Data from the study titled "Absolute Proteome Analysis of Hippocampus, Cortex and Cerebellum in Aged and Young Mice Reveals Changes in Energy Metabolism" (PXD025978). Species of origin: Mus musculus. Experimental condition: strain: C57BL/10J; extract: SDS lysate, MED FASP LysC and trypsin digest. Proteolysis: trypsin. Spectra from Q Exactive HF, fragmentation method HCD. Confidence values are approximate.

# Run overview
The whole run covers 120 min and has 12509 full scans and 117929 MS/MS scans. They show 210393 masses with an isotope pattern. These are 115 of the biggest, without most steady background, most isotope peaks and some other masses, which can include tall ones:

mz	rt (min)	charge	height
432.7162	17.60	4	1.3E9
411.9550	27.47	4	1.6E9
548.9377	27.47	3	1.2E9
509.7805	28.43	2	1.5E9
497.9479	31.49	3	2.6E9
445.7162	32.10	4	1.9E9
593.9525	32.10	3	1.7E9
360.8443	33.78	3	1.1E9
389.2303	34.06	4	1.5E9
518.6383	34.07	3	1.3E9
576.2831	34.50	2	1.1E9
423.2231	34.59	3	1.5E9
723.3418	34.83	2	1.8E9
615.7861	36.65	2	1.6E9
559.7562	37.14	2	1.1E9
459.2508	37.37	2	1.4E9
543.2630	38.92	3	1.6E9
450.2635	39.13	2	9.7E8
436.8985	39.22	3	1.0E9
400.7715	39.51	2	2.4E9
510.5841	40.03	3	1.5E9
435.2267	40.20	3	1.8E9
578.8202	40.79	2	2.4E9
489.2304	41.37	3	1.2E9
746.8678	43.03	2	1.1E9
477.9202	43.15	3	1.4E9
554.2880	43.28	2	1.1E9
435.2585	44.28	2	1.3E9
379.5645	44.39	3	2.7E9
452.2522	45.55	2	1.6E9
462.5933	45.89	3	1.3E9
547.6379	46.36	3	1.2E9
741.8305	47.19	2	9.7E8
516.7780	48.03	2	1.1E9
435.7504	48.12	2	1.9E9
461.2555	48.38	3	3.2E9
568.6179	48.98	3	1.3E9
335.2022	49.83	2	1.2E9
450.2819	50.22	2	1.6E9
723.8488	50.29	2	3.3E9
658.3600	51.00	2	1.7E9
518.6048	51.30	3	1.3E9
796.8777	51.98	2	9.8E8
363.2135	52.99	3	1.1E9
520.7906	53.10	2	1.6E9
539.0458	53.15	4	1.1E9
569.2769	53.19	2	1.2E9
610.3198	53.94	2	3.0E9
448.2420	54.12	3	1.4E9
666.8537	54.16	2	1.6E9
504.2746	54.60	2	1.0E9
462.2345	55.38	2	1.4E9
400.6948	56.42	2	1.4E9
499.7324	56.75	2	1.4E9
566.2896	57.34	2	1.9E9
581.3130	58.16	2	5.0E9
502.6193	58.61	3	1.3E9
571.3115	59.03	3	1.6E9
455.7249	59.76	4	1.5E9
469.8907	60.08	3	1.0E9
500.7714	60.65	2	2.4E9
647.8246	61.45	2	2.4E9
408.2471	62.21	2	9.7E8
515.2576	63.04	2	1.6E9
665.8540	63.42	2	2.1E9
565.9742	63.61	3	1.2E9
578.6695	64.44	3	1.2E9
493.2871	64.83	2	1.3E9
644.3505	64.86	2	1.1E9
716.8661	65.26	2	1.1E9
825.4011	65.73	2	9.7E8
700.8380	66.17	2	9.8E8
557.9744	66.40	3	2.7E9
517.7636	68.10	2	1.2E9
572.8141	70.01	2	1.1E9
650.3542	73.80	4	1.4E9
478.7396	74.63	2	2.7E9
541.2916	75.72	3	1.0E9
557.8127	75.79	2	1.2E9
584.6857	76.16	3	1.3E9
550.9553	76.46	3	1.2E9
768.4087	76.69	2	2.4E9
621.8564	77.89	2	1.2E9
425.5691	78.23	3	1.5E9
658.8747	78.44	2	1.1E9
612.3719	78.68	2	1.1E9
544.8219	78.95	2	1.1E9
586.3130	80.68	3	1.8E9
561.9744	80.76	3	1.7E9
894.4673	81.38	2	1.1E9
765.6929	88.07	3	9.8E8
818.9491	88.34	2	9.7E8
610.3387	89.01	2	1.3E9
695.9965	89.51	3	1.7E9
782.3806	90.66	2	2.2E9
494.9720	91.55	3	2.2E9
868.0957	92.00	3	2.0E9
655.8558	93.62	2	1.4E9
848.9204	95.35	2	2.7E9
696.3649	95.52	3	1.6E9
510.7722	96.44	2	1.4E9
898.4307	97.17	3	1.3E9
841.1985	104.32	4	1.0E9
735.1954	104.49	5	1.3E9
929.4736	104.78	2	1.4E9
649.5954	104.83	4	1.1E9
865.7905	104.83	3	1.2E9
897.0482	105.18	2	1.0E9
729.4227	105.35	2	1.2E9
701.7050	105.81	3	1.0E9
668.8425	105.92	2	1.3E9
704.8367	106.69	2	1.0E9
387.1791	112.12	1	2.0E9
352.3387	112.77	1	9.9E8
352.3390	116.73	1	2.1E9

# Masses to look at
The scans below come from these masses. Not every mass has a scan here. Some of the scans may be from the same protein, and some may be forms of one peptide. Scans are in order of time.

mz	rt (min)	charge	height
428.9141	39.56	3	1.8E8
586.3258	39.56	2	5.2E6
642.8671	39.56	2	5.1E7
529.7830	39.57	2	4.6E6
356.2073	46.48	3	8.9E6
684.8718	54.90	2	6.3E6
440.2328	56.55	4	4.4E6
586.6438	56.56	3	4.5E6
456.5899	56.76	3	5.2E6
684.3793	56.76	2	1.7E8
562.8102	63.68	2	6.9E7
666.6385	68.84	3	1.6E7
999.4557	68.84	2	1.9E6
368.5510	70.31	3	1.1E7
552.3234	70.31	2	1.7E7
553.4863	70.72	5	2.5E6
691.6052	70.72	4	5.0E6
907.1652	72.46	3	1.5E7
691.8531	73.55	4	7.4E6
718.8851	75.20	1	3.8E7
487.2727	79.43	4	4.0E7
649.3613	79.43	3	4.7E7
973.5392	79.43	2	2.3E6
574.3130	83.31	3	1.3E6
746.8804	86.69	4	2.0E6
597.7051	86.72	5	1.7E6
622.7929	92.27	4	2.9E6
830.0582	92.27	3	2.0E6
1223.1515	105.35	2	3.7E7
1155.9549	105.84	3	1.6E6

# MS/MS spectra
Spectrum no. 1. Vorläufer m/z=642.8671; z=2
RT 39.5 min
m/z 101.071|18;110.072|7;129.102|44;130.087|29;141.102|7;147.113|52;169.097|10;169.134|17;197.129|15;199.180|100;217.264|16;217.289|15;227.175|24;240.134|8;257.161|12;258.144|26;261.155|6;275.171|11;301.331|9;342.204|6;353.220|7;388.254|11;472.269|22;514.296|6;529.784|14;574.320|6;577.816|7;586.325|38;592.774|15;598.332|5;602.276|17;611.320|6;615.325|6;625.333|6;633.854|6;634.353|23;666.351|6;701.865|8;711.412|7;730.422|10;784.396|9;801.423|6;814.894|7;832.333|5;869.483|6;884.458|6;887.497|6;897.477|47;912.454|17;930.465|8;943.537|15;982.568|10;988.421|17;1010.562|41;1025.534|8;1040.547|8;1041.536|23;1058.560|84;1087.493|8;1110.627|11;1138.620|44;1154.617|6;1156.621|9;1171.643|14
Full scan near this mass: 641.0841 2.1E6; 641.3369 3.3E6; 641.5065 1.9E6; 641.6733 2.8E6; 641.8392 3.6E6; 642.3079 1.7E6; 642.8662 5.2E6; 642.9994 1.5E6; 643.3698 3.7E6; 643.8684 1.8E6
Matches: {"IIDNVRGELQK": 0.99}
Matched peaks: 199.180 = a2; 1058.560 = y9; 147.113 = y1; 897.477 = b8; 1138.620 = b10; 129.102 = y1-H2O; 1010.562 = b9; 586.325 = y10++; 130.087 = y1-NH3; 258.144 = y2-NH3; 227.175 = b2; 634.353 = p-NH3++; 1041.536 = y9-NH3; 472.269 = y8++; 101.071 = imm Q; 943.537 = y8; 529.784 = y9++; 1171.643 = y10; 257.161 = y2-H2O; 275.171 = y2; 1110.627 = a10; 388.254 = y3; 982.568 = a9; 730.422 = y6; 1040.547 = y9-H2O; 577.816 = y10-NH3++; 711.412 = b6; 574.320 = y5; 342.204 = b3; 869.483 = a8; 1154.617 = y10-NH3

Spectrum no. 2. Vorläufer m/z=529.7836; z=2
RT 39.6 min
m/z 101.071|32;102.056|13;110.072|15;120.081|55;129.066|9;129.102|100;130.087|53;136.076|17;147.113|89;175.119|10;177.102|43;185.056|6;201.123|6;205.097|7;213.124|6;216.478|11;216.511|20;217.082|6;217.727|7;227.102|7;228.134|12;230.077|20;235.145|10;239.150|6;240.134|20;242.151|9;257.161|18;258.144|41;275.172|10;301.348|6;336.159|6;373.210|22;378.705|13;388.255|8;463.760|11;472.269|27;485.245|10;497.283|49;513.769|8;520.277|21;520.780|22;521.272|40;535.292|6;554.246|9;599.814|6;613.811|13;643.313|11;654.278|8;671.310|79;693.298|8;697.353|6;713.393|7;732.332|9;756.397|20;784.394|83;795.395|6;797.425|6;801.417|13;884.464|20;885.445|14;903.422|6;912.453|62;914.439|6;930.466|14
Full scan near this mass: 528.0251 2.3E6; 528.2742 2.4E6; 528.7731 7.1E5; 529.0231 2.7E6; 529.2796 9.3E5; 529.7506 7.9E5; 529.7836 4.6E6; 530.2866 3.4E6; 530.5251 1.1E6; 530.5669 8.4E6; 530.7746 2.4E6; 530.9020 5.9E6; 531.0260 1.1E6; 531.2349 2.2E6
Compared with scan 1, this peptide measures about 226.17 Da lighter. The two peak together, so the shorter may have broken off the longer in the ion source. The peaks in common include scan 1's y1, y2, y3 and y8++. Moved by the same mass: that scan's b6 to 485.245 (b4 here), b8 to 671.310 (b6 here), b9 to 784.394 (b7 here), b10 to 912.453 (b8 here).
Matches: {"DNVRGELQK": 0.99}
Matched peaks: 129.102 = y1-H2O; 147.113 = y1; 784.394 = b7; 671.310 = b6; 912.453 = b8; 130.087 = y1-NH3; 258.144 = y2-NH3; 521.272 = p-NH3++; 101.071 = imm Q; 472.269 = y8++; 520.780 = p-H2O++; 884.464 = a8; 230.077 = b2; 756.397 = a7; 257.161 = y2-H2O; 102.056 = imm E; 643.313 = a6; 463.760 = y8-NH3++; 275.172 = y2; 485.245 = b4; 242.151 = internal LQ; 654.278 = b6-NH3; 388.255 = y3; 713.393 = y6-NH3; 336.159 = b6++

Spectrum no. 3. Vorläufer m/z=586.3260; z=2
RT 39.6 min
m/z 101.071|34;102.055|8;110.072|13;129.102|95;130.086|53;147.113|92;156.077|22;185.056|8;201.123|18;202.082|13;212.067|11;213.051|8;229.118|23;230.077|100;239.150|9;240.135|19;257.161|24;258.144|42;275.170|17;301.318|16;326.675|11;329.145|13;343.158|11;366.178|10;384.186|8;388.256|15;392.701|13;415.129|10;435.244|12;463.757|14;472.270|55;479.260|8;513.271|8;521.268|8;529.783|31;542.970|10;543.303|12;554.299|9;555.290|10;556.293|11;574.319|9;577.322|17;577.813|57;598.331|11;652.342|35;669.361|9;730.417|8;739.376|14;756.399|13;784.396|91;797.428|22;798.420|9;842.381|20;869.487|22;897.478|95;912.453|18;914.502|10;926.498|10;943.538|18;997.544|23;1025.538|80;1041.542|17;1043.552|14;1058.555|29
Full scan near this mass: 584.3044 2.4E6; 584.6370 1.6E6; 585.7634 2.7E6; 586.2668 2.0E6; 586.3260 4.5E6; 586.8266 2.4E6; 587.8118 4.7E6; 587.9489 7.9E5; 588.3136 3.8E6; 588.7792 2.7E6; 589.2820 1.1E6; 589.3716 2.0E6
Compared with scan 1, this peptide measures about 113.08 Da lighter. The two peak together, so the shorter may have broken off the longer in the ion source. Recurring here: that scan's y2, y3, y5, y6, y8, y8++, y9 and y9++. Moved by the same mass: that scan's b3 to 229.118 (b2 here), b6 to 598.331 (b5 here), b8 to 784.396 (b7 here), b9 to 897.478 (b8 here), b10 to 1025.538 (b9 here).
Matches: {"IDNVRGELQK": 0.99}
Matched peaks: 230.077 = internal DN; 129.102 = y1-H2O; 897.478 = b8; 147.113 = y1; 784.396 = b7; 1025.538 = b9; 577.813 = p-NH3++; 472.270 = y8++; 130.086 = y1-NH3; 258.144 = y2-NH3; 101.071 = imm Q; 529.783 = y9++; 1058.555 = y9; 257.161 = y2-H2O; 997.544 = a9; 229.118 = b2; 869.487 = a8; 201.123 = a2; 943.538 = y8; 275.170 = y2; 577.322 = p-H2O++; 388.256 = y3; 463.757 = y8-NH3++; 329.145 = internal DNV; 202.082 = internal DN-CO; 392.701 = b7++; 756.399 = a7; 598.331 = b5; 343.158 = b3; 926.498 = y8-NH3; 574.319 = y5; 384.186 = b7-NH3++; 730.417 = y6; 102.055 = imm E; 521.268 = y9-NH3++; 513.271 = b9++

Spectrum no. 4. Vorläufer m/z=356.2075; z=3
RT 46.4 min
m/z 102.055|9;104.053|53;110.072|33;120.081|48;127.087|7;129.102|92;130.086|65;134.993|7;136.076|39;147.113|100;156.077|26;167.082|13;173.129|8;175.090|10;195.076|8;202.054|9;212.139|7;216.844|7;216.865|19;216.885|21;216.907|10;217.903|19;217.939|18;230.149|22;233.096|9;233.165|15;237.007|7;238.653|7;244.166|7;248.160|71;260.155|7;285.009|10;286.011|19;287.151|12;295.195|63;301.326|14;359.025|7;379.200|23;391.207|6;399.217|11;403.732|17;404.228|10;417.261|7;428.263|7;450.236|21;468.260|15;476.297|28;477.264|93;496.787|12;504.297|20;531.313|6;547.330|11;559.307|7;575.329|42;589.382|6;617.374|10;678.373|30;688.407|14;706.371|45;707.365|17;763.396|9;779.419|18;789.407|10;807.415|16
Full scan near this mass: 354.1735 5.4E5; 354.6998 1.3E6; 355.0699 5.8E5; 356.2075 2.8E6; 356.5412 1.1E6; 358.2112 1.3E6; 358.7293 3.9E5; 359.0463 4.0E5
Matches: {"LFRSLAMTK": 0.99}
Matched peaks: 147.113 = y1; 477.264 = y8++; 129.102 = y1-H2O; 248.160 = y2; 130.086 = y1-NH3; 104.053 = imm M; 120.081 = imm F; 476.297 = a4; 379.200 = y3; 230.149 = y2-H2O; 450.236 = y4; 504.297 = b4; 403.732 = y7++; 468.260 = y8-H2O++; 233.165 = a2; 688.407 = b6; 617.374 = b5; 233.096 = internal MT; 417.261 = b3; 428.263 = internal RSLA; 589.382 = a5; 391.207 = internal FRS

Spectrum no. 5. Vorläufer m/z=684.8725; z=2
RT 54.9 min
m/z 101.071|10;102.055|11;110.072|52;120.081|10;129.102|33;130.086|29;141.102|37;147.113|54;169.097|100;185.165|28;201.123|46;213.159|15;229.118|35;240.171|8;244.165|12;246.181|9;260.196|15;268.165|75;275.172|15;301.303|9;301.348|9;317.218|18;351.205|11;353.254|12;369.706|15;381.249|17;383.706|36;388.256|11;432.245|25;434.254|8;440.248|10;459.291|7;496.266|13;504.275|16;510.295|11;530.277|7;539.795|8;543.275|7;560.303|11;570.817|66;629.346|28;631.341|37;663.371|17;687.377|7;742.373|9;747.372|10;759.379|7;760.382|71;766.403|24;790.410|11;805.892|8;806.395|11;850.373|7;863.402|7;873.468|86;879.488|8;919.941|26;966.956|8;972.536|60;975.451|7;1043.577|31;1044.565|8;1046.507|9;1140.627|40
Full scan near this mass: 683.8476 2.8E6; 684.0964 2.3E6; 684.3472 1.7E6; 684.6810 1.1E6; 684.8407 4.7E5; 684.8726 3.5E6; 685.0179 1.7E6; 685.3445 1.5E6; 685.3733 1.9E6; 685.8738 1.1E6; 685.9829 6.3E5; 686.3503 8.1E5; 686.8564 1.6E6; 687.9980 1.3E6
Matches: {"VEPAVIEAQN(deam)AVK": 0.99}
Matched peaks: 169.097 = internal PA; 873.468 = y8; 268.165 = internal PAV; 760.382 = y7; 570.817 = y11++; 972.536 = y9; 147.113 = y1; 201.123 = a2; 1140.627 = y11; 141.102 = internal PA-CO; 631.341 = y6; 229.118 = b2; 129.102 = y1-H2O; 1043.577 = y10; 130.086 = y1-NH3; 185.165 = internal VI-CO; 432.245 = y4; 317.218 = y3; 381.249 = internal PAVI; 213.159 = internal VI; 510.295 = internal PAVIE; 560.303 = y5; 102.055 = imm E; 101.071 = imm Q; 742.373 = y7-H2O; 246.181 = y2; 543.275 = y5-NH3

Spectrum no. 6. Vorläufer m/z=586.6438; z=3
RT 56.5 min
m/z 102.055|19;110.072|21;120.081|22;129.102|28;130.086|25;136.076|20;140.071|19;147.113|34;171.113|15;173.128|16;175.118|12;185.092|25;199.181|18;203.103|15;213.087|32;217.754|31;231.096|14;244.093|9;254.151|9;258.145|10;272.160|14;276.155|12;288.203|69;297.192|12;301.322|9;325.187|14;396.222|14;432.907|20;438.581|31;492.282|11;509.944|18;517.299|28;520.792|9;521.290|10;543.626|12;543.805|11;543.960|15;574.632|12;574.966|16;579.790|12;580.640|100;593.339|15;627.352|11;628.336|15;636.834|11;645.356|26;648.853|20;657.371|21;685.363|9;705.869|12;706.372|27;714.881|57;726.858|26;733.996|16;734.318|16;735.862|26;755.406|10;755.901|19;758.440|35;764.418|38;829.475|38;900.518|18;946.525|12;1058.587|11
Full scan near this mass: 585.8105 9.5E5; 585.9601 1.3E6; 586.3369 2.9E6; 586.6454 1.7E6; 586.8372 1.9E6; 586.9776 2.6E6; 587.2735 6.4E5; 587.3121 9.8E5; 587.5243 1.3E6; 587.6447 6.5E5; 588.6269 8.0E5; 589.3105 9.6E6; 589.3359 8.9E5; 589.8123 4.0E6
Matches: {"ETVDQVEELRRDLR": 0.99}
Matched peaks: 580.640 = p-H2O+++; 288.203 = y2; 714.881 = y11++; 764.418 = y12++; 213.087 = b2-H2O; 706.372 = y11-NH3++; 726.858 = b12-H2O++; 735.862 = b12++; 657.371 = y10++; 648.853 = y10-NH3++; 102.055 = a1; 755.901 = y12-NH3++; 509.944 = y12+++; 203.103 = a2; 543.960 = y13+++ isotope; 593.339 = y9++; 231.096 = b2; 705.869 = y11-H2O++; 543.626 = y13+++; 175.118 = y1; 543.805 = y8++; 755.406 = y12-H2O++; 244.093 = internal DQ

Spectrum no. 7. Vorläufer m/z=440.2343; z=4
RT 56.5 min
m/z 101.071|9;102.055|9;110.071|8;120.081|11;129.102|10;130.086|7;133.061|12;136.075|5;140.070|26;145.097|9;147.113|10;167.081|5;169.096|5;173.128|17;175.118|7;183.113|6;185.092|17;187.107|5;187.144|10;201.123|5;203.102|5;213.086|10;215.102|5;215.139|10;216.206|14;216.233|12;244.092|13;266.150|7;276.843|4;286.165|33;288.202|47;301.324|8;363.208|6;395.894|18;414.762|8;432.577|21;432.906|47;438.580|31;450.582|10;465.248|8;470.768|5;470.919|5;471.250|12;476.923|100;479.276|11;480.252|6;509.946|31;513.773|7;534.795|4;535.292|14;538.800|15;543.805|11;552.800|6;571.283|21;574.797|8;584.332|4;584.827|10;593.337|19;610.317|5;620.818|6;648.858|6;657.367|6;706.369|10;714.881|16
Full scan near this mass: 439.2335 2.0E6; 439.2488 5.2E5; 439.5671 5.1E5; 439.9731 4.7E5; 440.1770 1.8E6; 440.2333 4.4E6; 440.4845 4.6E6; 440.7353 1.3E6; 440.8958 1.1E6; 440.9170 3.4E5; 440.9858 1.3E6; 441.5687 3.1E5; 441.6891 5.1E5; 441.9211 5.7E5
The same neutral mass as scan 6, in a different charge state and at about the same time. Shared peaks include scan 6's y1, y2, y8++, y9++, y10++, y11++ and y12+++.
Matches: {"ETVDQVEELRRDLR": 0.99}
Matched peaks: 476.923 = y11+++; 288.202 = y2; 438.580 = y10+++; 509.946 = y12+++; 593.337 = y9++; 395.894 = y9+++; 173.128 = internal TV-CO; 714.881 = y11++; 535.292 = y8-NH3++; 244.092 = internal DQ; 543.805 = y8++; 584.827 = y9-NH3++; 213.086 = b2-H2O; 706.369 = y11-NH3++; 101.071 = imm Q; 102.055 = a1; 414.762 = y6++; 175.118 = y1; 648.858 = y10-NH3++; 657.367 = y10++; 183.113 = internal TV-H2O; 470.768 = y7-NH3++; 215.102 = internal VD; 201.123 = internal TV; 187.107 = internal VD-CO; 203.102 = a2; 534.795 = y8-H2O++; 276.843 = y6+++; 584.332 = y9-H2O++

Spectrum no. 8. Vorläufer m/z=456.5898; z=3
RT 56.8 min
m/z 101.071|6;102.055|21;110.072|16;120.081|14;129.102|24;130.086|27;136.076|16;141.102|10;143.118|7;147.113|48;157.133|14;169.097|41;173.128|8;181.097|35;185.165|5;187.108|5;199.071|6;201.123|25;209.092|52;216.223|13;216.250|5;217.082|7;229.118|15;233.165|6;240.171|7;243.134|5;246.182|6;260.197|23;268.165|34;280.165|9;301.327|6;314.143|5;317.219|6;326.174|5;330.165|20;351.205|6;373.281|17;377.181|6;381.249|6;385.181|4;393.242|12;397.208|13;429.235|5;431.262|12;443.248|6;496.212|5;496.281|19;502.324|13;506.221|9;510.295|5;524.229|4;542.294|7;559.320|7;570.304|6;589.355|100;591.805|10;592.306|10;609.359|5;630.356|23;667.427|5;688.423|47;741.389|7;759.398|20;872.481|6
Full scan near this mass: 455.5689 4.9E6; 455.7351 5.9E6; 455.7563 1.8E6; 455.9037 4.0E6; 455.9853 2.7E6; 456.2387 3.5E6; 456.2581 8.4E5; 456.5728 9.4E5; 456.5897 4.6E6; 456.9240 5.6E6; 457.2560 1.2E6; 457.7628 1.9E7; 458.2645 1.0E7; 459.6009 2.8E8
Relative to scan 5, the neutral mass is about 0.98 Da lighter. Recurring here: scan 5's b2, y1, y2 and y3. Moved by the same mass: scan 5's y4 to 431.262, y5 to 559.320, y6 to 630.356, y7 to 759.398, y8 to 872.481.
Matches: {"VEPAVIEAQNAVK": 0.99}
Matched peaks: 147.113 = y1; 268.165 = internal PAV; 130.086 = y1-NH3; 201.123 = a2; 129.102 = y1-H2O; 630.356 = y6; 102.055 = imm E; 759.398 = y7; 496.281 = b5; 229.118 = b2; 397.208 = b4; 431.262 = y4; 280.165 = y5++; 559.320 = y5; 542.294 = y5-NH3; 741.389 = y7-H2O; 246.182 = y2; 101.071 = imm Q; 381.249 = internal PAVI; 872.481 = y8; 317.219 = y3; 314.143 = internal AQN; 609.359 = b6; 510.295 = internal PAVIE; 326.174 = b3; 385.181 = internal AQNA

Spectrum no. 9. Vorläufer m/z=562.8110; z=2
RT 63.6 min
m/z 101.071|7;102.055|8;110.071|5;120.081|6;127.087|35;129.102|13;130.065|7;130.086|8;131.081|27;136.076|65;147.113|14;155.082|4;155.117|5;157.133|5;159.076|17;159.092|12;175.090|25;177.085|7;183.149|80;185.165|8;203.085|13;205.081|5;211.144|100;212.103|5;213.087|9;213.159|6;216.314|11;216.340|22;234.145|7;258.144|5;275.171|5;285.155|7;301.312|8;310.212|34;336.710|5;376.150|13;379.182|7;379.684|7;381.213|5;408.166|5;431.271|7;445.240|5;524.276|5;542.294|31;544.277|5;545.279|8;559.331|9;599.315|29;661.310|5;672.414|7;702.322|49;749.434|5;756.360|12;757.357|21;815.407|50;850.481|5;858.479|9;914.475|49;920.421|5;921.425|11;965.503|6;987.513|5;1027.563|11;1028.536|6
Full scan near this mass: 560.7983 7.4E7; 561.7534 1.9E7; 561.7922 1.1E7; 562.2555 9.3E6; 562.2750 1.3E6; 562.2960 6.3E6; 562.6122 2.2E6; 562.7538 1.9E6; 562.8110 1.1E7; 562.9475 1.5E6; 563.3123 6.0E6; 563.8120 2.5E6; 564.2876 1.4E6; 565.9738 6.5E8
Matches: {"PLVLCGPPGSGK": 0.99}
Matched peaks: 211.144 = b2; 183.149 = a2; 815.407 = y9; 914.475 = y10; 702.322 = y8; 127.087 = internal GP-CO; 310.212 = b3; 542.294 = y6; 599.315 = y7; 147.113 = y1; 129.102 = y1-H2O; 1027.563 = y11; 185.165 = internal LV-CO; 130.086 = y1-NH3; 213.159 = internal LV; 445.240 = y5; 155.082 = internal GP

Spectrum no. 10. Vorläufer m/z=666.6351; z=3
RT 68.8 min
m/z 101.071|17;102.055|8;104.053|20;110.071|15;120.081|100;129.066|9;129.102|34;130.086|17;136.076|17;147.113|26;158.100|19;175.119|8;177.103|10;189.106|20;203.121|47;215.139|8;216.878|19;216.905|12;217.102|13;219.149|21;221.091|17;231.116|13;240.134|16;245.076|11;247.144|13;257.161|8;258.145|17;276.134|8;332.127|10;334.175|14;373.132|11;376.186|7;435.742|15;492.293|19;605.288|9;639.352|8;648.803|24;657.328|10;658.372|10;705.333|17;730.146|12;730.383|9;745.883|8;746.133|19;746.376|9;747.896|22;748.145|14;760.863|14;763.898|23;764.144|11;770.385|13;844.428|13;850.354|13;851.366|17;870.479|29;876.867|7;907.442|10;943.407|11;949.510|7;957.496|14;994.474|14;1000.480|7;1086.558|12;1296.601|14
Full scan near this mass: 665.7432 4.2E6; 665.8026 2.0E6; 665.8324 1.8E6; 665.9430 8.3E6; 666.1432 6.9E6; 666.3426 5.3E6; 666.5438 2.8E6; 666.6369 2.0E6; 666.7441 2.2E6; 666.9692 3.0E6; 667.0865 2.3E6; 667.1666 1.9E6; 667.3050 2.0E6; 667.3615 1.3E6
Matches: {"LCDEQLSSQSHYDFGLR": 0.90}
Matched peaks: 120.081 = imm F; 648.803 = y11++; 189.106 = a2; 492.293 = y4; 136.076 = imm Y; 101.071 = imm Q; 110.071 = imm H; 994.474 = y8; 760.863 = y13-NH3++; 1296.601 = y11; 217.102 = b2; 770.385 = y6; 332.127 = b3; 907.442 = y7; 605.288 = y10++; 175.119 = y1; 102.055 = imm E

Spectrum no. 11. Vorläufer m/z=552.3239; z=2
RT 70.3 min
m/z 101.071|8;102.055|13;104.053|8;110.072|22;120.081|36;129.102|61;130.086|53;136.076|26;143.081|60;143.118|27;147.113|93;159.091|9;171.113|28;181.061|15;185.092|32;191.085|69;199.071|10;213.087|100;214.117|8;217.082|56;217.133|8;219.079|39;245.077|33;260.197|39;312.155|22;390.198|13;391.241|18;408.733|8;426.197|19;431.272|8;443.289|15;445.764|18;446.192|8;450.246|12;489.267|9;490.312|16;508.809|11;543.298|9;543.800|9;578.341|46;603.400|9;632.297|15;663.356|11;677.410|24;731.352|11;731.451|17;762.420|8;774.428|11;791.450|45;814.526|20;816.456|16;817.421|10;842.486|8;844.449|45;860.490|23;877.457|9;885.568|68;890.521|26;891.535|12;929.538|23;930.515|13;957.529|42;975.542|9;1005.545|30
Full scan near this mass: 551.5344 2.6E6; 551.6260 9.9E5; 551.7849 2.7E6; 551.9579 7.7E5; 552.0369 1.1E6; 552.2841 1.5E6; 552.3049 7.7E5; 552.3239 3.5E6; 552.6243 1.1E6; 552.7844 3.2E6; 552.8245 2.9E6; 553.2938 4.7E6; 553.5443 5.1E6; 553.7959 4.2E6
Matches: {"SMAWRVLLK": 0.99}
Matched peaks: 147.113 = y1; 191.085 = a2; 885.568 = y7; 129.102 = y1-H2O; 130.086 = y1-NH3; 844.449 = b7; 957.529 = b8; 260.197 = y2; 219.079 = b2; 929.538 = a8; 814.526 = y6; 816.456 = a7; 443.289 = y7++; 632.297 = b5; 508.809 = y8++; 159.091 = imm W; 104.053 = imm M

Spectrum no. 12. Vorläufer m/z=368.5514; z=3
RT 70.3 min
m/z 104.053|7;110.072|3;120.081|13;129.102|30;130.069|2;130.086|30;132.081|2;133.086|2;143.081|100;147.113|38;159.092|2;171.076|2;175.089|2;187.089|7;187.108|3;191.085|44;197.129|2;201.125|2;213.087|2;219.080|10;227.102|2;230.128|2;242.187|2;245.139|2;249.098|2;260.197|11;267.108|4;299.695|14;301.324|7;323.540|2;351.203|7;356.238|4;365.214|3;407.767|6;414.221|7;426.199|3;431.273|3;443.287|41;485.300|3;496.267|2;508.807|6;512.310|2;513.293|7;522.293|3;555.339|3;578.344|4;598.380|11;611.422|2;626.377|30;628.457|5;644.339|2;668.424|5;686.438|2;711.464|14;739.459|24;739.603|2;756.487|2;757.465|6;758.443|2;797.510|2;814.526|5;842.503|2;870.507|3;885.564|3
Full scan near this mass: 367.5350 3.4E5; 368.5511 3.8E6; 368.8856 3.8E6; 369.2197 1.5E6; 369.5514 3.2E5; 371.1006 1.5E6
The same neutral mass as scan 11, in a different charge state and at about the same time. Shared peaks include scan 11's b2, y1, y2, y6, y7, y7++ and y8++.
Matches: {"SMAWRVLLK": 0.99}
Matched peaks: 191.085 = a2; 443.287 = y7++; 147.113 = y1; 129.102 = y1-H2O; 130.086 = y1-NH3; 260.197 = y2; 219.080 = b2; 513.293 = internal AWRV; 104.053 = imm M; 414.221 = internal AWR; 508.807 = y8++; 407.767 = y6++; 814.526 = y6; 885.564 = y7; 555.339 = internal WRVL; 159.092 = imm W; 242.187 = y2-H2O; 797.510 = y6-NH3; 611.422 = y5-NH3

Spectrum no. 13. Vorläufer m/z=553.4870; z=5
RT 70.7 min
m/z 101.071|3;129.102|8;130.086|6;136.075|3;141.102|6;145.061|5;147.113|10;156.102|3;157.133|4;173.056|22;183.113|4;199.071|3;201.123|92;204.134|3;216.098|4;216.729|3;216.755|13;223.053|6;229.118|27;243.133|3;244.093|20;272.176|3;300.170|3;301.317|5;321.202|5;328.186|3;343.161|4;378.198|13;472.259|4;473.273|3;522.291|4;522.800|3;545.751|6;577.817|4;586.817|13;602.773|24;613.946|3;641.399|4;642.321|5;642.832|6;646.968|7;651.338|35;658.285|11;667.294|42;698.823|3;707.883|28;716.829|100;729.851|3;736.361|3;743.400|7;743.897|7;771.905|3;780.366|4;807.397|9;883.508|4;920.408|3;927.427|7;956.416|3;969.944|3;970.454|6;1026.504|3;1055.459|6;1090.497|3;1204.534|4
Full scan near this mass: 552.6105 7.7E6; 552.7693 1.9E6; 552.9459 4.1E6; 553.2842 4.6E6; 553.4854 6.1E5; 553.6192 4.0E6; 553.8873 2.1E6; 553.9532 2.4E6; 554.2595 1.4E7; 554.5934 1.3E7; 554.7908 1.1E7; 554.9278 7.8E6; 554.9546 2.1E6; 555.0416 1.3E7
Matches: {"TFDHYCEYRRTPNGVVLAPVQLGK": 0.90}
Matched peaks: 147.113 = y1; 129.102 = y1-H2O; 646.968 = b16+++; 970.454 = b16++ isotope; 130.086 = y1-NH3; 321.202 = y6++; 641.399 = y6; 613.946 = b15+++; 136.075 = imm Y; 920.408 = b15++; 101.071 = imm Q; 204.134 = y2; 969.944 = b16++
Likely also present: DIVENYFMRDSGSK (3+), giving 229.118 = b2; 328.186 = b3; 378.198 = y4; 780.366 = y7; 1090.497 = y9; 1204.534 = y10

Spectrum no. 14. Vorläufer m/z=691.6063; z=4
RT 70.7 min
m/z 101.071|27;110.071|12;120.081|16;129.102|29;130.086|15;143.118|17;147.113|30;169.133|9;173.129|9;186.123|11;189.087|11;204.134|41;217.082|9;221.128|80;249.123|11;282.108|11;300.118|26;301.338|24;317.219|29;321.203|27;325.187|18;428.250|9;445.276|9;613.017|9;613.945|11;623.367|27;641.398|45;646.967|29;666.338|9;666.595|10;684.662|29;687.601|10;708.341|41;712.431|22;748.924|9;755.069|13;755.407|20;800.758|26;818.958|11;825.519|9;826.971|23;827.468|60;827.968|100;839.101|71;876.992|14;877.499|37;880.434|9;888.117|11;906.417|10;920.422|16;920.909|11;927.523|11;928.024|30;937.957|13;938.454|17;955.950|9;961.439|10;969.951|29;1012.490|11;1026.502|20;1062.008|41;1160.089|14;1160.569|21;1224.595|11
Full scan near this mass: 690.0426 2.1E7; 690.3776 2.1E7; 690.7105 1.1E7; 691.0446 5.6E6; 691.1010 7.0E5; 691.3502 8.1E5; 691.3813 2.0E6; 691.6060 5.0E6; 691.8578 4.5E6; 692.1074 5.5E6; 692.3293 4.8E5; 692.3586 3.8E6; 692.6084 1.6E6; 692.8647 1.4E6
The same neutral mass as scan 13, in a different charge state and at about the same time. Shared peaks include scan 13's b15++, b15+++, b16++, b16+++, y1, y2, y6 and y6++.
Matches: {"TFDHYCEYRRTPNGVVLAPVQLGK": 0.99}
Matched peaks: 221.128 = a2; 839.101 = y22+++; 641.398 = y6; 708.341 = b18+++; 204.134 = y2; 1062.008 = b18++; 147.113 = y1; 684.662 = b17+++; 969.951 = b16++; 129.102 = y1-H2O; 646.967 = b16+++; 317.219 = y3; 623.367 = y17+++; 321.203 = y6++; 101.071 = imm Q; 800.758 = y21+++; 712.431 = y7; 755.407 = y20+++ isotope; 325.187 = internal PVQ; 920.422 = b15++; 120.081 = imm F; 130.086 = y1-NH3; 755.069 = y20+++; 110.071 = imm H; 249.123 = b2; 888.117 = y23+++; 613.945 = b15+++; 186.123 = y2-H2O; 961.439 = b16-NH3++; 825.519 = y8; 428.250 = y4-NH3; 445.276 = y4

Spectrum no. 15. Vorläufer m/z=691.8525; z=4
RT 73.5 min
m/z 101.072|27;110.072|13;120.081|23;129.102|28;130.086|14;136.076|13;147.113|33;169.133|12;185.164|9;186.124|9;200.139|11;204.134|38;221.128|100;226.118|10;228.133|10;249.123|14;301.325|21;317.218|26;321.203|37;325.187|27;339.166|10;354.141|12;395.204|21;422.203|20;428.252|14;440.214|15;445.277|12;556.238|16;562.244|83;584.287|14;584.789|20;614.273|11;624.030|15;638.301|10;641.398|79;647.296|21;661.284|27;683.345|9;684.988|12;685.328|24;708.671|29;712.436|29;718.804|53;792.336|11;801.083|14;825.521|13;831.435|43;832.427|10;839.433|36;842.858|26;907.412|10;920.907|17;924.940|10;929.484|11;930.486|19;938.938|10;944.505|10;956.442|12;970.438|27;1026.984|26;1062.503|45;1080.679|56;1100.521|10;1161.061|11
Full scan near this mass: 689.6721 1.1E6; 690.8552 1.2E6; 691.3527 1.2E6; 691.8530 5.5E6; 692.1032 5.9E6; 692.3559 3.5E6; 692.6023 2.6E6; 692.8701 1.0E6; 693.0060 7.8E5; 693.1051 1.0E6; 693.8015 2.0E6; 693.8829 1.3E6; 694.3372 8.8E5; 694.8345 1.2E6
Relative to scan 13, the neutral mass is about 0.98 Da heavier. The peaks in common include that scan's y1, y2, y6 and y6++. Moved by the same mass, divided by the ion's charge: scan 13's b15++ to 920.907, b15+++ to 614.273, b16++ to 970.438, b16+++ to 647.296.
Matches: {"TFDHYCEYRRTPN(deam)GVVLAPVQLGK": 0.75, "something else": 0.25}
Matched peaks: 221.128 = a2; 562.244 = b13+++; 641.398 = y6; 1080.679 = y11; 1062.503 = b18++; 204.134 = y2; 321.203 = y6++; 839.433 = y22+++; 147.113 = y1; 712.436 = y7; 708.671 = b18+++; 129.102 = y1-H2O; 101.072 = imm Q; 970.438 = b16++; 325.187 = internal PVQ; 317.218 = y3; 1026.984 = b17++; 842.858 = b13++; 685.328 = b17+++ isotope; 120.081 = imm F; 647.296 = b16+++; 920.907 = b15++; 249.123 = b2; 428.252 = y4-NH3; 130.086 = y1-NH3; 801.083 = y21+++; 110.072 = imm H; 825.521 = y8; 136.076 = imm Y; 445.277 = y4; 684.988 = b17+++; 200.139 = internal VQ-CO; 614.273 = b15+++; 228.133 = internal VQ; 186.124 = y2-H2O

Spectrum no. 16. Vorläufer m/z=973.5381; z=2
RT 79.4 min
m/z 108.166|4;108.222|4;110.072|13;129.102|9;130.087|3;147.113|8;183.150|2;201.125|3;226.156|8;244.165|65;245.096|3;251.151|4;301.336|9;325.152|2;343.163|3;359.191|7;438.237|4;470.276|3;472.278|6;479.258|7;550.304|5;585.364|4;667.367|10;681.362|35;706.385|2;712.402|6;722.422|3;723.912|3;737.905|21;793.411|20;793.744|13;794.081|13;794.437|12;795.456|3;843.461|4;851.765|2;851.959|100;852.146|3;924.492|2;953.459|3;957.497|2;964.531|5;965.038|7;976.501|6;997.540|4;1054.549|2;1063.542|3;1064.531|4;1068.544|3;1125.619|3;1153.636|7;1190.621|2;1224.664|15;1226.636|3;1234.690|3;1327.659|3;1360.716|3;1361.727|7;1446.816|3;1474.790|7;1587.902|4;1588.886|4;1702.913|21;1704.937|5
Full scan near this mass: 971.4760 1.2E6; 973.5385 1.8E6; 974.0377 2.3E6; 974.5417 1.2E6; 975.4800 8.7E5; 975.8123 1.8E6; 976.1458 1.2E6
Matches: {"ALERLEGVEGVAHIIDPK": 0.99}
Matched peaks: 851.959 = b16++; 244.165 = y2; 681.362 = b13++; 1702.913 = b16; 737.905 = b14++; 1224.664 = b12; 110.072 = imm H; 794.437 = b15++; 129.102 = y1-H2O; 226.156 = y2-H2O; 147.113 = y1; 1361.727 = b13; 1153.636 = b11; 965.038 = p-NH3++; 359.191 = y3; 1474.790 = b14; 472.278 = y4; 712.402 = b6; 964.531 = p-H2O++; 1587.902 = b15; 251.151 = internal HI; 997.540 = b9; 585.364 = y5; 843.461 = b16-NH3++; 722.422 = y6; 343.163 = internal GVEG; 130.087 = y1-NH3; 1446.816 = a14; 470.276 = b4; 1234.690 = y12; 1054.549 = b10

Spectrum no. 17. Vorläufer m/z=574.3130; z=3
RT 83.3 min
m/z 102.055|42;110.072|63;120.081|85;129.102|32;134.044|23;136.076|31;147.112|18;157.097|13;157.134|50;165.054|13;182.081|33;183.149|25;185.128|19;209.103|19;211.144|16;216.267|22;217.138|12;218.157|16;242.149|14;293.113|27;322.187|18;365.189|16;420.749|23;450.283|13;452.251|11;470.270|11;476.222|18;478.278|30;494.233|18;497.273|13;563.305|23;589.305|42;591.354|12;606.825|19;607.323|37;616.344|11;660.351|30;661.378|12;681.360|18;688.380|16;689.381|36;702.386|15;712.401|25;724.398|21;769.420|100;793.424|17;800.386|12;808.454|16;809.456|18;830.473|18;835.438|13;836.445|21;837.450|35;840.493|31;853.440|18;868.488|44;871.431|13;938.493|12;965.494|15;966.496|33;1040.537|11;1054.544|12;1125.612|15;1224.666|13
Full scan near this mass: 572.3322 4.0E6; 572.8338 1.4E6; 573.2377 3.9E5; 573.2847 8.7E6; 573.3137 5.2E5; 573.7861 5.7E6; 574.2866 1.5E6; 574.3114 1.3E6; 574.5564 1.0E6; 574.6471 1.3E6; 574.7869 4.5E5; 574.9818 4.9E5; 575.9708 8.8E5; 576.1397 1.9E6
Relative to scan 16, this peptide measures about 225.14 Da lighter. Recurring here: that scan's b4, b6, b10, b12 and b13++. Moved by the same mass: that scan's y3 to 134.044 (y1 here), y6 to 497.273 (y4 here).
Matches: {"ALERLEGVEGVAHIID": 0.99}
Matched peaks: 769.420 = b7; 110.072 = imm H; 157.134 = a2; 868.488 = b8; 102.055 = imm E; 840.493 = a8; 712.401 = b6; 134.044 = y1; 724.398 = y7; 185.128 = b2; 853.440 = y8; 681.360 = b13++; 322.187 = internal AHI; 1224.666 = b12; 835.438 = y8-H2O; 497.273 = y4; 1054.544 = b10; 470.270 = b4

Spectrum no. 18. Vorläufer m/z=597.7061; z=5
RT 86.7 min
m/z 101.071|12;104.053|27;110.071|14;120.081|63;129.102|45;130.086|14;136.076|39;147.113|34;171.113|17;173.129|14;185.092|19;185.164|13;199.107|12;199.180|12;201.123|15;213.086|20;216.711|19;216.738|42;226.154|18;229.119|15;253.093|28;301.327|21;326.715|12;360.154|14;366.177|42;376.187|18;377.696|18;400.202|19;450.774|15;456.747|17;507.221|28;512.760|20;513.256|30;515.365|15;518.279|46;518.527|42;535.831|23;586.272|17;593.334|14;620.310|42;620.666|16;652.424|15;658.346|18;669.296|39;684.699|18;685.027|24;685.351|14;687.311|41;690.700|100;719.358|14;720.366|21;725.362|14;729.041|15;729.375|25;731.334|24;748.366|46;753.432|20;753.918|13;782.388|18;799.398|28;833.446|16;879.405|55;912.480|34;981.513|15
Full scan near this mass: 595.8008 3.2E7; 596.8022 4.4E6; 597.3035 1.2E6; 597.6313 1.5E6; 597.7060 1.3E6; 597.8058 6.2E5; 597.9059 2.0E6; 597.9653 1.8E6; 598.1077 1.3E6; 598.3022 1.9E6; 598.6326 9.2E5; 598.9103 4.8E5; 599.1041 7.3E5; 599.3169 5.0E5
Matches: {"DHLYGTLDPNTREWTDGLFTHVLRK": 0.99}
Matched peaks: 690.700 = y17+++; 120.081 = imm F; 129.102 = y1-H2O; 366.177 = b3; 687.311 = b6; 136.076 = imm Y; 669.296 = b6-H2O; 147.113 = y1; 253.093 = b2; 729.375 = y18+++ isotope; 535.831 = y9++; 658.346 = y16+++; 782.388 = b7-H2O; 515.365 = y4; 450.774 = y7++; 729.041 = y18+++; 652.424 = y5; 593.334 = y10++; 130.086 = y1-NH3; 110.071 = imm H; 326.715 = y5++

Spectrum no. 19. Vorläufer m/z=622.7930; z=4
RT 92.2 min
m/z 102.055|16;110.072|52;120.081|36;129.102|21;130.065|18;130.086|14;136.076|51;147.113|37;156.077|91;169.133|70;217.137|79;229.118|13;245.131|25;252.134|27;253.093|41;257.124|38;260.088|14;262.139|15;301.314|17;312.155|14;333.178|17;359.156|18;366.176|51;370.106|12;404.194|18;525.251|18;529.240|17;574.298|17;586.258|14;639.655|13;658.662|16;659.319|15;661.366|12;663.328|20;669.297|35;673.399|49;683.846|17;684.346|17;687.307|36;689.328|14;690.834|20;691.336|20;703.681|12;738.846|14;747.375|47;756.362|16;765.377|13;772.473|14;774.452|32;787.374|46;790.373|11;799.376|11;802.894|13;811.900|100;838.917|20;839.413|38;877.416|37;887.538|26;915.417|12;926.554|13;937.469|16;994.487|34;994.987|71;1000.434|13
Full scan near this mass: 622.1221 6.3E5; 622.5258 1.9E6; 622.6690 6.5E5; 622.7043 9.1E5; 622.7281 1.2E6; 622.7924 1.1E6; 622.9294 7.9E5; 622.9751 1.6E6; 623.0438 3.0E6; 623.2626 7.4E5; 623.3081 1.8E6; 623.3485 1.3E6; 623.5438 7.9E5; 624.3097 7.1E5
Compared with scan 18, this peptide measures about 496.35 Da lighter. Recurring here: scan 18's b2, b3 and b6. Shifted by that mass, divided by the ion's charge: that scan's y5 to 156.077 (y1 here), y17+++ to 525.251 (y13+++ here).
Matches: {"DHLYGTLDPNTREWTDGLFTH": 0.99}
Matched peaks: 156.077 = y1; 110.072 = imm H; 136.076 = imm Y; 366.176 = b3; 787.374 = y13++; 253.093 = b2; 257.124 = y2; 120.081 = imm F; 687.307 = b6; 669.297 = b6-H2O; 525.251 = y13+++; 404.194 = y3; 574.298 = y5; 529.240 = b4; 102.055 = imm E; 659.319 = a6; 586.258 = b5; 738.846 = y12++; 689.328 = y6; 915.417 = b8; 790.373 = y7

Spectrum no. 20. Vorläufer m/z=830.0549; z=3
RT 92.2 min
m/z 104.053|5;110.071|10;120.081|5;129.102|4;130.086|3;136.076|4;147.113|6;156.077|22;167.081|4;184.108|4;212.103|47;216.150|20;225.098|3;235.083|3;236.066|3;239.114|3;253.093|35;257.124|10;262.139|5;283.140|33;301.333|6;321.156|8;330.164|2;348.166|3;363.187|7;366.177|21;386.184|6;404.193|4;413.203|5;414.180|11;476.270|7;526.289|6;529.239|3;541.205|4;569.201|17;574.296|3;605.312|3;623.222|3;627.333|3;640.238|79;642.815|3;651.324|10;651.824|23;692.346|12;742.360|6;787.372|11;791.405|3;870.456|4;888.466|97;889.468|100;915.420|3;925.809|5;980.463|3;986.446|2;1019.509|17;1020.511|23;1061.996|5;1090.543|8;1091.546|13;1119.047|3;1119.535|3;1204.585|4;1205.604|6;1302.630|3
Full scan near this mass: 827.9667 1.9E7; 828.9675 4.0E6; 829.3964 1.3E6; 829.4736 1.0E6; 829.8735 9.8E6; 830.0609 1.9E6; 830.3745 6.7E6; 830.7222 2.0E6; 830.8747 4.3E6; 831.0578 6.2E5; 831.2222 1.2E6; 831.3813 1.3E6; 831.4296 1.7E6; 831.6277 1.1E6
Same neutral mass as scan 19, in a different charge state and at about the same time. The peaks in common include that scan's b3, b4, b8, y1, y2, y3, y5 and y13++.
Matches: {"DHLYGTLDPNTREWTDGLFTH": 0.99}
Matched peaks: 253.093 = b2; 156.077 = y1; 366.177 = b3; 787.372 = y13++; 110.071 = imm H; 257.124 = y2; 386.184 = y3-H2O; 120.081 = imm F; 1061.996 = y18++; 136.076 = imm Y; 404.193 = y3; 239.114 = y2-H2O; 980.463 = y17++; 225.098 = a2; 348.166 = b3-H2O; 574.296 = y5; 915.420 = b8; 529.239 = b4; 235.083 = b2-H2O; 330.164 = internal TLD; 986.446 = b17++

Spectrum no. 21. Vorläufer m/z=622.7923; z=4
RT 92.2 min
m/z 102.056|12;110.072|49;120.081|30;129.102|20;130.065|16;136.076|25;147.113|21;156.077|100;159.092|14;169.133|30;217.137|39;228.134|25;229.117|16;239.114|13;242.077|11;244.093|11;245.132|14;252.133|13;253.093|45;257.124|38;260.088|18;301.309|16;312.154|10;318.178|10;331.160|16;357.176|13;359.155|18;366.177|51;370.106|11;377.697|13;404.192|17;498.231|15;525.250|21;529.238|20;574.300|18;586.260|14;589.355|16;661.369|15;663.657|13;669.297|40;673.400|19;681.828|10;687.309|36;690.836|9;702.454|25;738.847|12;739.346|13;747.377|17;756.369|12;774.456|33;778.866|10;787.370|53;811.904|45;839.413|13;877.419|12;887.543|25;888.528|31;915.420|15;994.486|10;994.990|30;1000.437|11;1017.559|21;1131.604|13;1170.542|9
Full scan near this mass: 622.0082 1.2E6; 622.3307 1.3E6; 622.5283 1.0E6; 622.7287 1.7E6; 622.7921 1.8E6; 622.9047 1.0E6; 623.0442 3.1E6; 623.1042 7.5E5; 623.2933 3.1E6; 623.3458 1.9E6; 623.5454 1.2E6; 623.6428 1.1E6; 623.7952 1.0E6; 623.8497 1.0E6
Same neutral mass as scan 20, at another charge and at about the same time. The peaks in common include that scan's b3, b4, b8, y1, y2, y3, y5 and y13++.
Matches: {"DHLYGTLDPNTREWTDGLFTH": 0.99}
Matched peaks: 156.077 = y1; 787.370 = y13++; 366.177 = b3; 110.072 = imm H; 253.093 = b2; 669.297 = b6-H2O; 257.124 = y2; 687.309 = b6; 120.081 = imm F; 136.076 = imm Y; 525.250 = y13+++; 529.238 = b4; 574.300 = y5; 404.192 = y3; 229.117 = internal LD; 915.420 = b8; 159.092 = imm W; 586.260 = b5; 739.346 = y12++ isotope; 239.114 = y2-H2O; 738.847 = y12++; 102.056 = imm E; 778.866 = y13-NH3++; 681.828 = y11++

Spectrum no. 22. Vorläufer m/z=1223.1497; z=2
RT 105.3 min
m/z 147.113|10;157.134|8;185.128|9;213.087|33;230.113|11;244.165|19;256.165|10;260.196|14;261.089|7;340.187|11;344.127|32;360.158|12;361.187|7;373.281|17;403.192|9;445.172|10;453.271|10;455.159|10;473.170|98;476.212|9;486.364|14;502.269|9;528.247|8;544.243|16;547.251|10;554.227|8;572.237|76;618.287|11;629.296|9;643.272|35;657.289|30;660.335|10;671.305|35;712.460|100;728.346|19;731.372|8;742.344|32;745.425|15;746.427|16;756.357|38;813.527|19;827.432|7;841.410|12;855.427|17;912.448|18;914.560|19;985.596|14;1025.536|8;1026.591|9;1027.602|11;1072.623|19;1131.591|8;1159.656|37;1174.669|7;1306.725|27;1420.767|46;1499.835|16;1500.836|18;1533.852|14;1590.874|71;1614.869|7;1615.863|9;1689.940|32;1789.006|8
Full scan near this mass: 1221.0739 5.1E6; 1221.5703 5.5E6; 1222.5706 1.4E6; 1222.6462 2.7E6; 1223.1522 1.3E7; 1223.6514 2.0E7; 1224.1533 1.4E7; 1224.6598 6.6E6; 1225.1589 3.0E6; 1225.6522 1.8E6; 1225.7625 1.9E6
Matches: {"ALPDMEVVGLNFSSATTPELLLK": 0.99}
Matched peaks: 712.460 = y6; 473.170 = internal PDME; 572.237 = internal PDMEV; 1590.874 = y15; 1420.767 = y13; 756.357 = b7; 1159.656 = y11; 671.305 = internal PDMEVV; 213.087 = internal PD; 1689.940 = y16; 344.127 = internal PDM; 657.289 = b6; 1306.725 = y12; 1072.623 = y10; 914.560 = y8; 912.448 = b9; 855.427 = b8; 373.281 = y3; 1533.852 = y14; 985.596 = y9; 486.364 = y4; 260.196 = y2; 360.158 = internal MEV; 340.187 = internal PEL; 453.271 = internal PELL; 256.165 = internal VVG; 147.113 = y1; 185.128 = b2; 629.296 = a6; 1789.006 = y17; 157.134 = a2; 1025.536 = b10; 528.247 = b5; 827.432 = a8; 261.089 = internal ME

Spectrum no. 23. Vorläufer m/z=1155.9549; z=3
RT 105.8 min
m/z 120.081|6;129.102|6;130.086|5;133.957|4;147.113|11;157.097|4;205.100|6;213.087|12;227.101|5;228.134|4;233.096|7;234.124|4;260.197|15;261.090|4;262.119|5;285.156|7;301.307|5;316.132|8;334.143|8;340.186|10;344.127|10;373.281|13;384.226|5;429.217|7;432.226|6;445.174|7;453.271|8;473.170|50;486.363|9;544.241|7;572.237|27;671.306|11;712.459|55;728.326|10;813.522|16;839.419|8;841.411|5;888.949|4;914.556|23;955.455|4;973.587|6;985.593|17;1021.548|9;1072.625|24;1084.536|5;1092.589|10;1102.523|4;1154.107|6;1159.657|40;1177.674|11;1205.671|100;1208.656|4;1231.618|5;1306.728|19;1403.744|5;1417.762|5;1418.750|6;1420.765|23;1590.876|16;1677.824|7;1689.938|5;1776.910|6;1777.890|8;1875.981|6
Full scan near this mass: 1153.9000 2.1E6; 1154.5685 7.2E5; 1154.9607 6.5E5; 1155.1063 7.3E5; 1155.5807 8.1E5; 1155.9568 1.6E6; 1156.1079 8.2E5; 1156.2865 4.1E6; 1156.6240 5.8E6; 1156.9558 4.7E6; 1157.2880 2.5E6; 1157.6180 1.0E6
Compared with scan 22, this peptide measures about 1020.56 Da heavier. Shared peaks include scan 22's y8, y9, y10, y11, y12, y13, y15 and y16. Moved by the same mass: scan 22's b2 to 1205.671 (b11 here), b6 to 1677.824 (b15 here), b7 to 1776.910 (b16 here), b8 to 1875.981 (b17 here).
Matches: {"TMTLFSALRALPDMEVVGLNFSSATTPELLLK": 0.99}
Matched peaks: 1205.671 = b11; 712.459 = y6; 473.170 = internal PDME; 1159.657 = y11; 572.237 = internal PDMEV; 1072.625 = y10; 914.556 = y8; 1420.765 = y13; 1306.728 = y12; 985.593 = y9; 1590.876 = y15; 260.197 = y2; 373.281 = y3; 213.087 = internal PD; 147.113 = y1; 671.306 = internal PDMEVV; 1177.674 = a11; 340.186 = internal PEL; 344.127 = internal PDM; 1092.589 = b10; 486.363 = y4; 1021.548 = b9; 334.143 = b3; 316.132 = b3-H2O; 453.271 = internal PELL; 839.419 = b15++; 233.096 = b2; 285.156 = internal GLN; 1677.824 = b15; 429.217 = b4-H2O; 120.081 = imm F; 205.100 = a2; 1154.107 = b21++; 129.102 = y1-H2O; 432.226 = internal GLNF; 1875.981 = b17; 1776.910 = b16; 1417.762 = b13; 130.086 = y1-NH3; 1689.938 = y16; 262.119 = internal NF; 1403.744 = y13-NH3; 384.226 = internal VGLN; 227.101 = internal PE; 888.949 = b16++; 234.124 = internal NF-CO; 261.090 = internal ME; 157.097 = internal VG; 228.134 = internal LN

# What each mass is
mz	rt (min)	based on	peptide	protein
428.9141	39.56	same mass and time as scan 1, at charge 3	IIDNVRGELQK	Dync1h1
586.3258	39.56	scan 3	IDNVRGELQK	Dync1h1
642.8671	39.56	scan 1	IIDNVRGELQK	Dync1h1
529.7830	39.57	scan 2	DNVRGELQK	Dync1h1
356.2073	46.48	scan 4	LFRSLAMTK	Dync1h1
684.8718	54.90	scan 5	VEPAVIEAQN(deam)AVK	Dync1h1
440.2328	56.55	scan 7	ETVDQVEELRRDLR	Dync1h1
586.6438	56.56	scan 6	ETVDQVEELRRDLR	Dync1h1
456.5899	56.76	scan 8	VEPAVIEAQNAVK	Dync1h1
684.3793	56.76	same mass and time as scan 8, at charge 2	VEPAVIEAQNAVK	Dync1h1
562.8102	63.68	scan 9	PLVLCGPPGSGK	Dync1h1
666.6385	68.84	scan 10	LCDEQLSSQSHYDFGLR	Dync1h1
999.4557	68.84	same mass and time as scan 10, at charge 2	LCDEQLSSQSHYDFGLR	Dync1h1
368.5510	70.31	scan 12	SMAWRVLLK	Dync1h1
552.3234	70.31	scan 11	SMAWRVLLK	Dync1h1
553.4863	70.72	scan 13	TFDHYCEYRRTPNGVVLAPVQLGK	Dync1h1
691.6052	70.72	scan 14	TFDHYCEYRRTPNGVVLAPVQLGK	Dync1h1
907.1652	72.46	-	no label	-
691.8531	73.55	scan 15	TFDHYCEYRRTPN(deam)GVVLAPVQLGK (uncertain)	Dync1h1, if the peptide is right
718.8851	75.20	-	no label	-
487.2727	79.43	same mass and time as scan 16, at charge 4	ALERLEGVEGVAHIIDPK	Dync1h1
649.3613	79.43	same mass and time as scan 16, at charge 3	ALERLEGVEGVAHIIDPK	Dync1h1
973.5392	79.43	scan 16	ALERLEGVEGVAHIIDPK	Dync1h1
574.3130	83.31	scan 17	ALERLEGVEGVAHIID	Dync1h1
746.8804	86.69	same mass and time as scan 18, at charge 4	DHLYGTLDPNTREWTDGLFTHVLRK	Dync1h1
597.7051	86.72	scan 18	DHLYGTLDPNTREWTDGLFTHVLRK	Dync1h1
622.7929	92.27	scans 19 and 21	DHLYGTLDPNTREWTDGLFTH	Dync1h1
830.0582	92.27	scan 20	DHLYGTLDPNTREWTDGLFTH	Dync1h1
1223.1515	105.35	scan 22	ALPDMEVVGLNFSSATTPELLLK	Dync1h1
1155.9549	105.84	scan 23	TMTLFSALRALPDMEVVGLNFSSATTPELLLK	Dync1h1

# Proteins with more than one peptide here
- Scans 1, 2, 3, 4, 5, 6, 7, 8, 9, 10, 11, 12, 13, 14, 16, 17, 18, 19, 20, 21, 22 and 23: 16 peptides of Cytoplasmic dynein 1 heavy chain 1 (Dync1h1, Q9JHU4). These scans cover residues 2033-2041, 2073-2089, 2229-2255, 2260-2295, 2588-2655, 3208-3221 and 3283-3295 of its 4644 residues. Scan 15 may belong here too.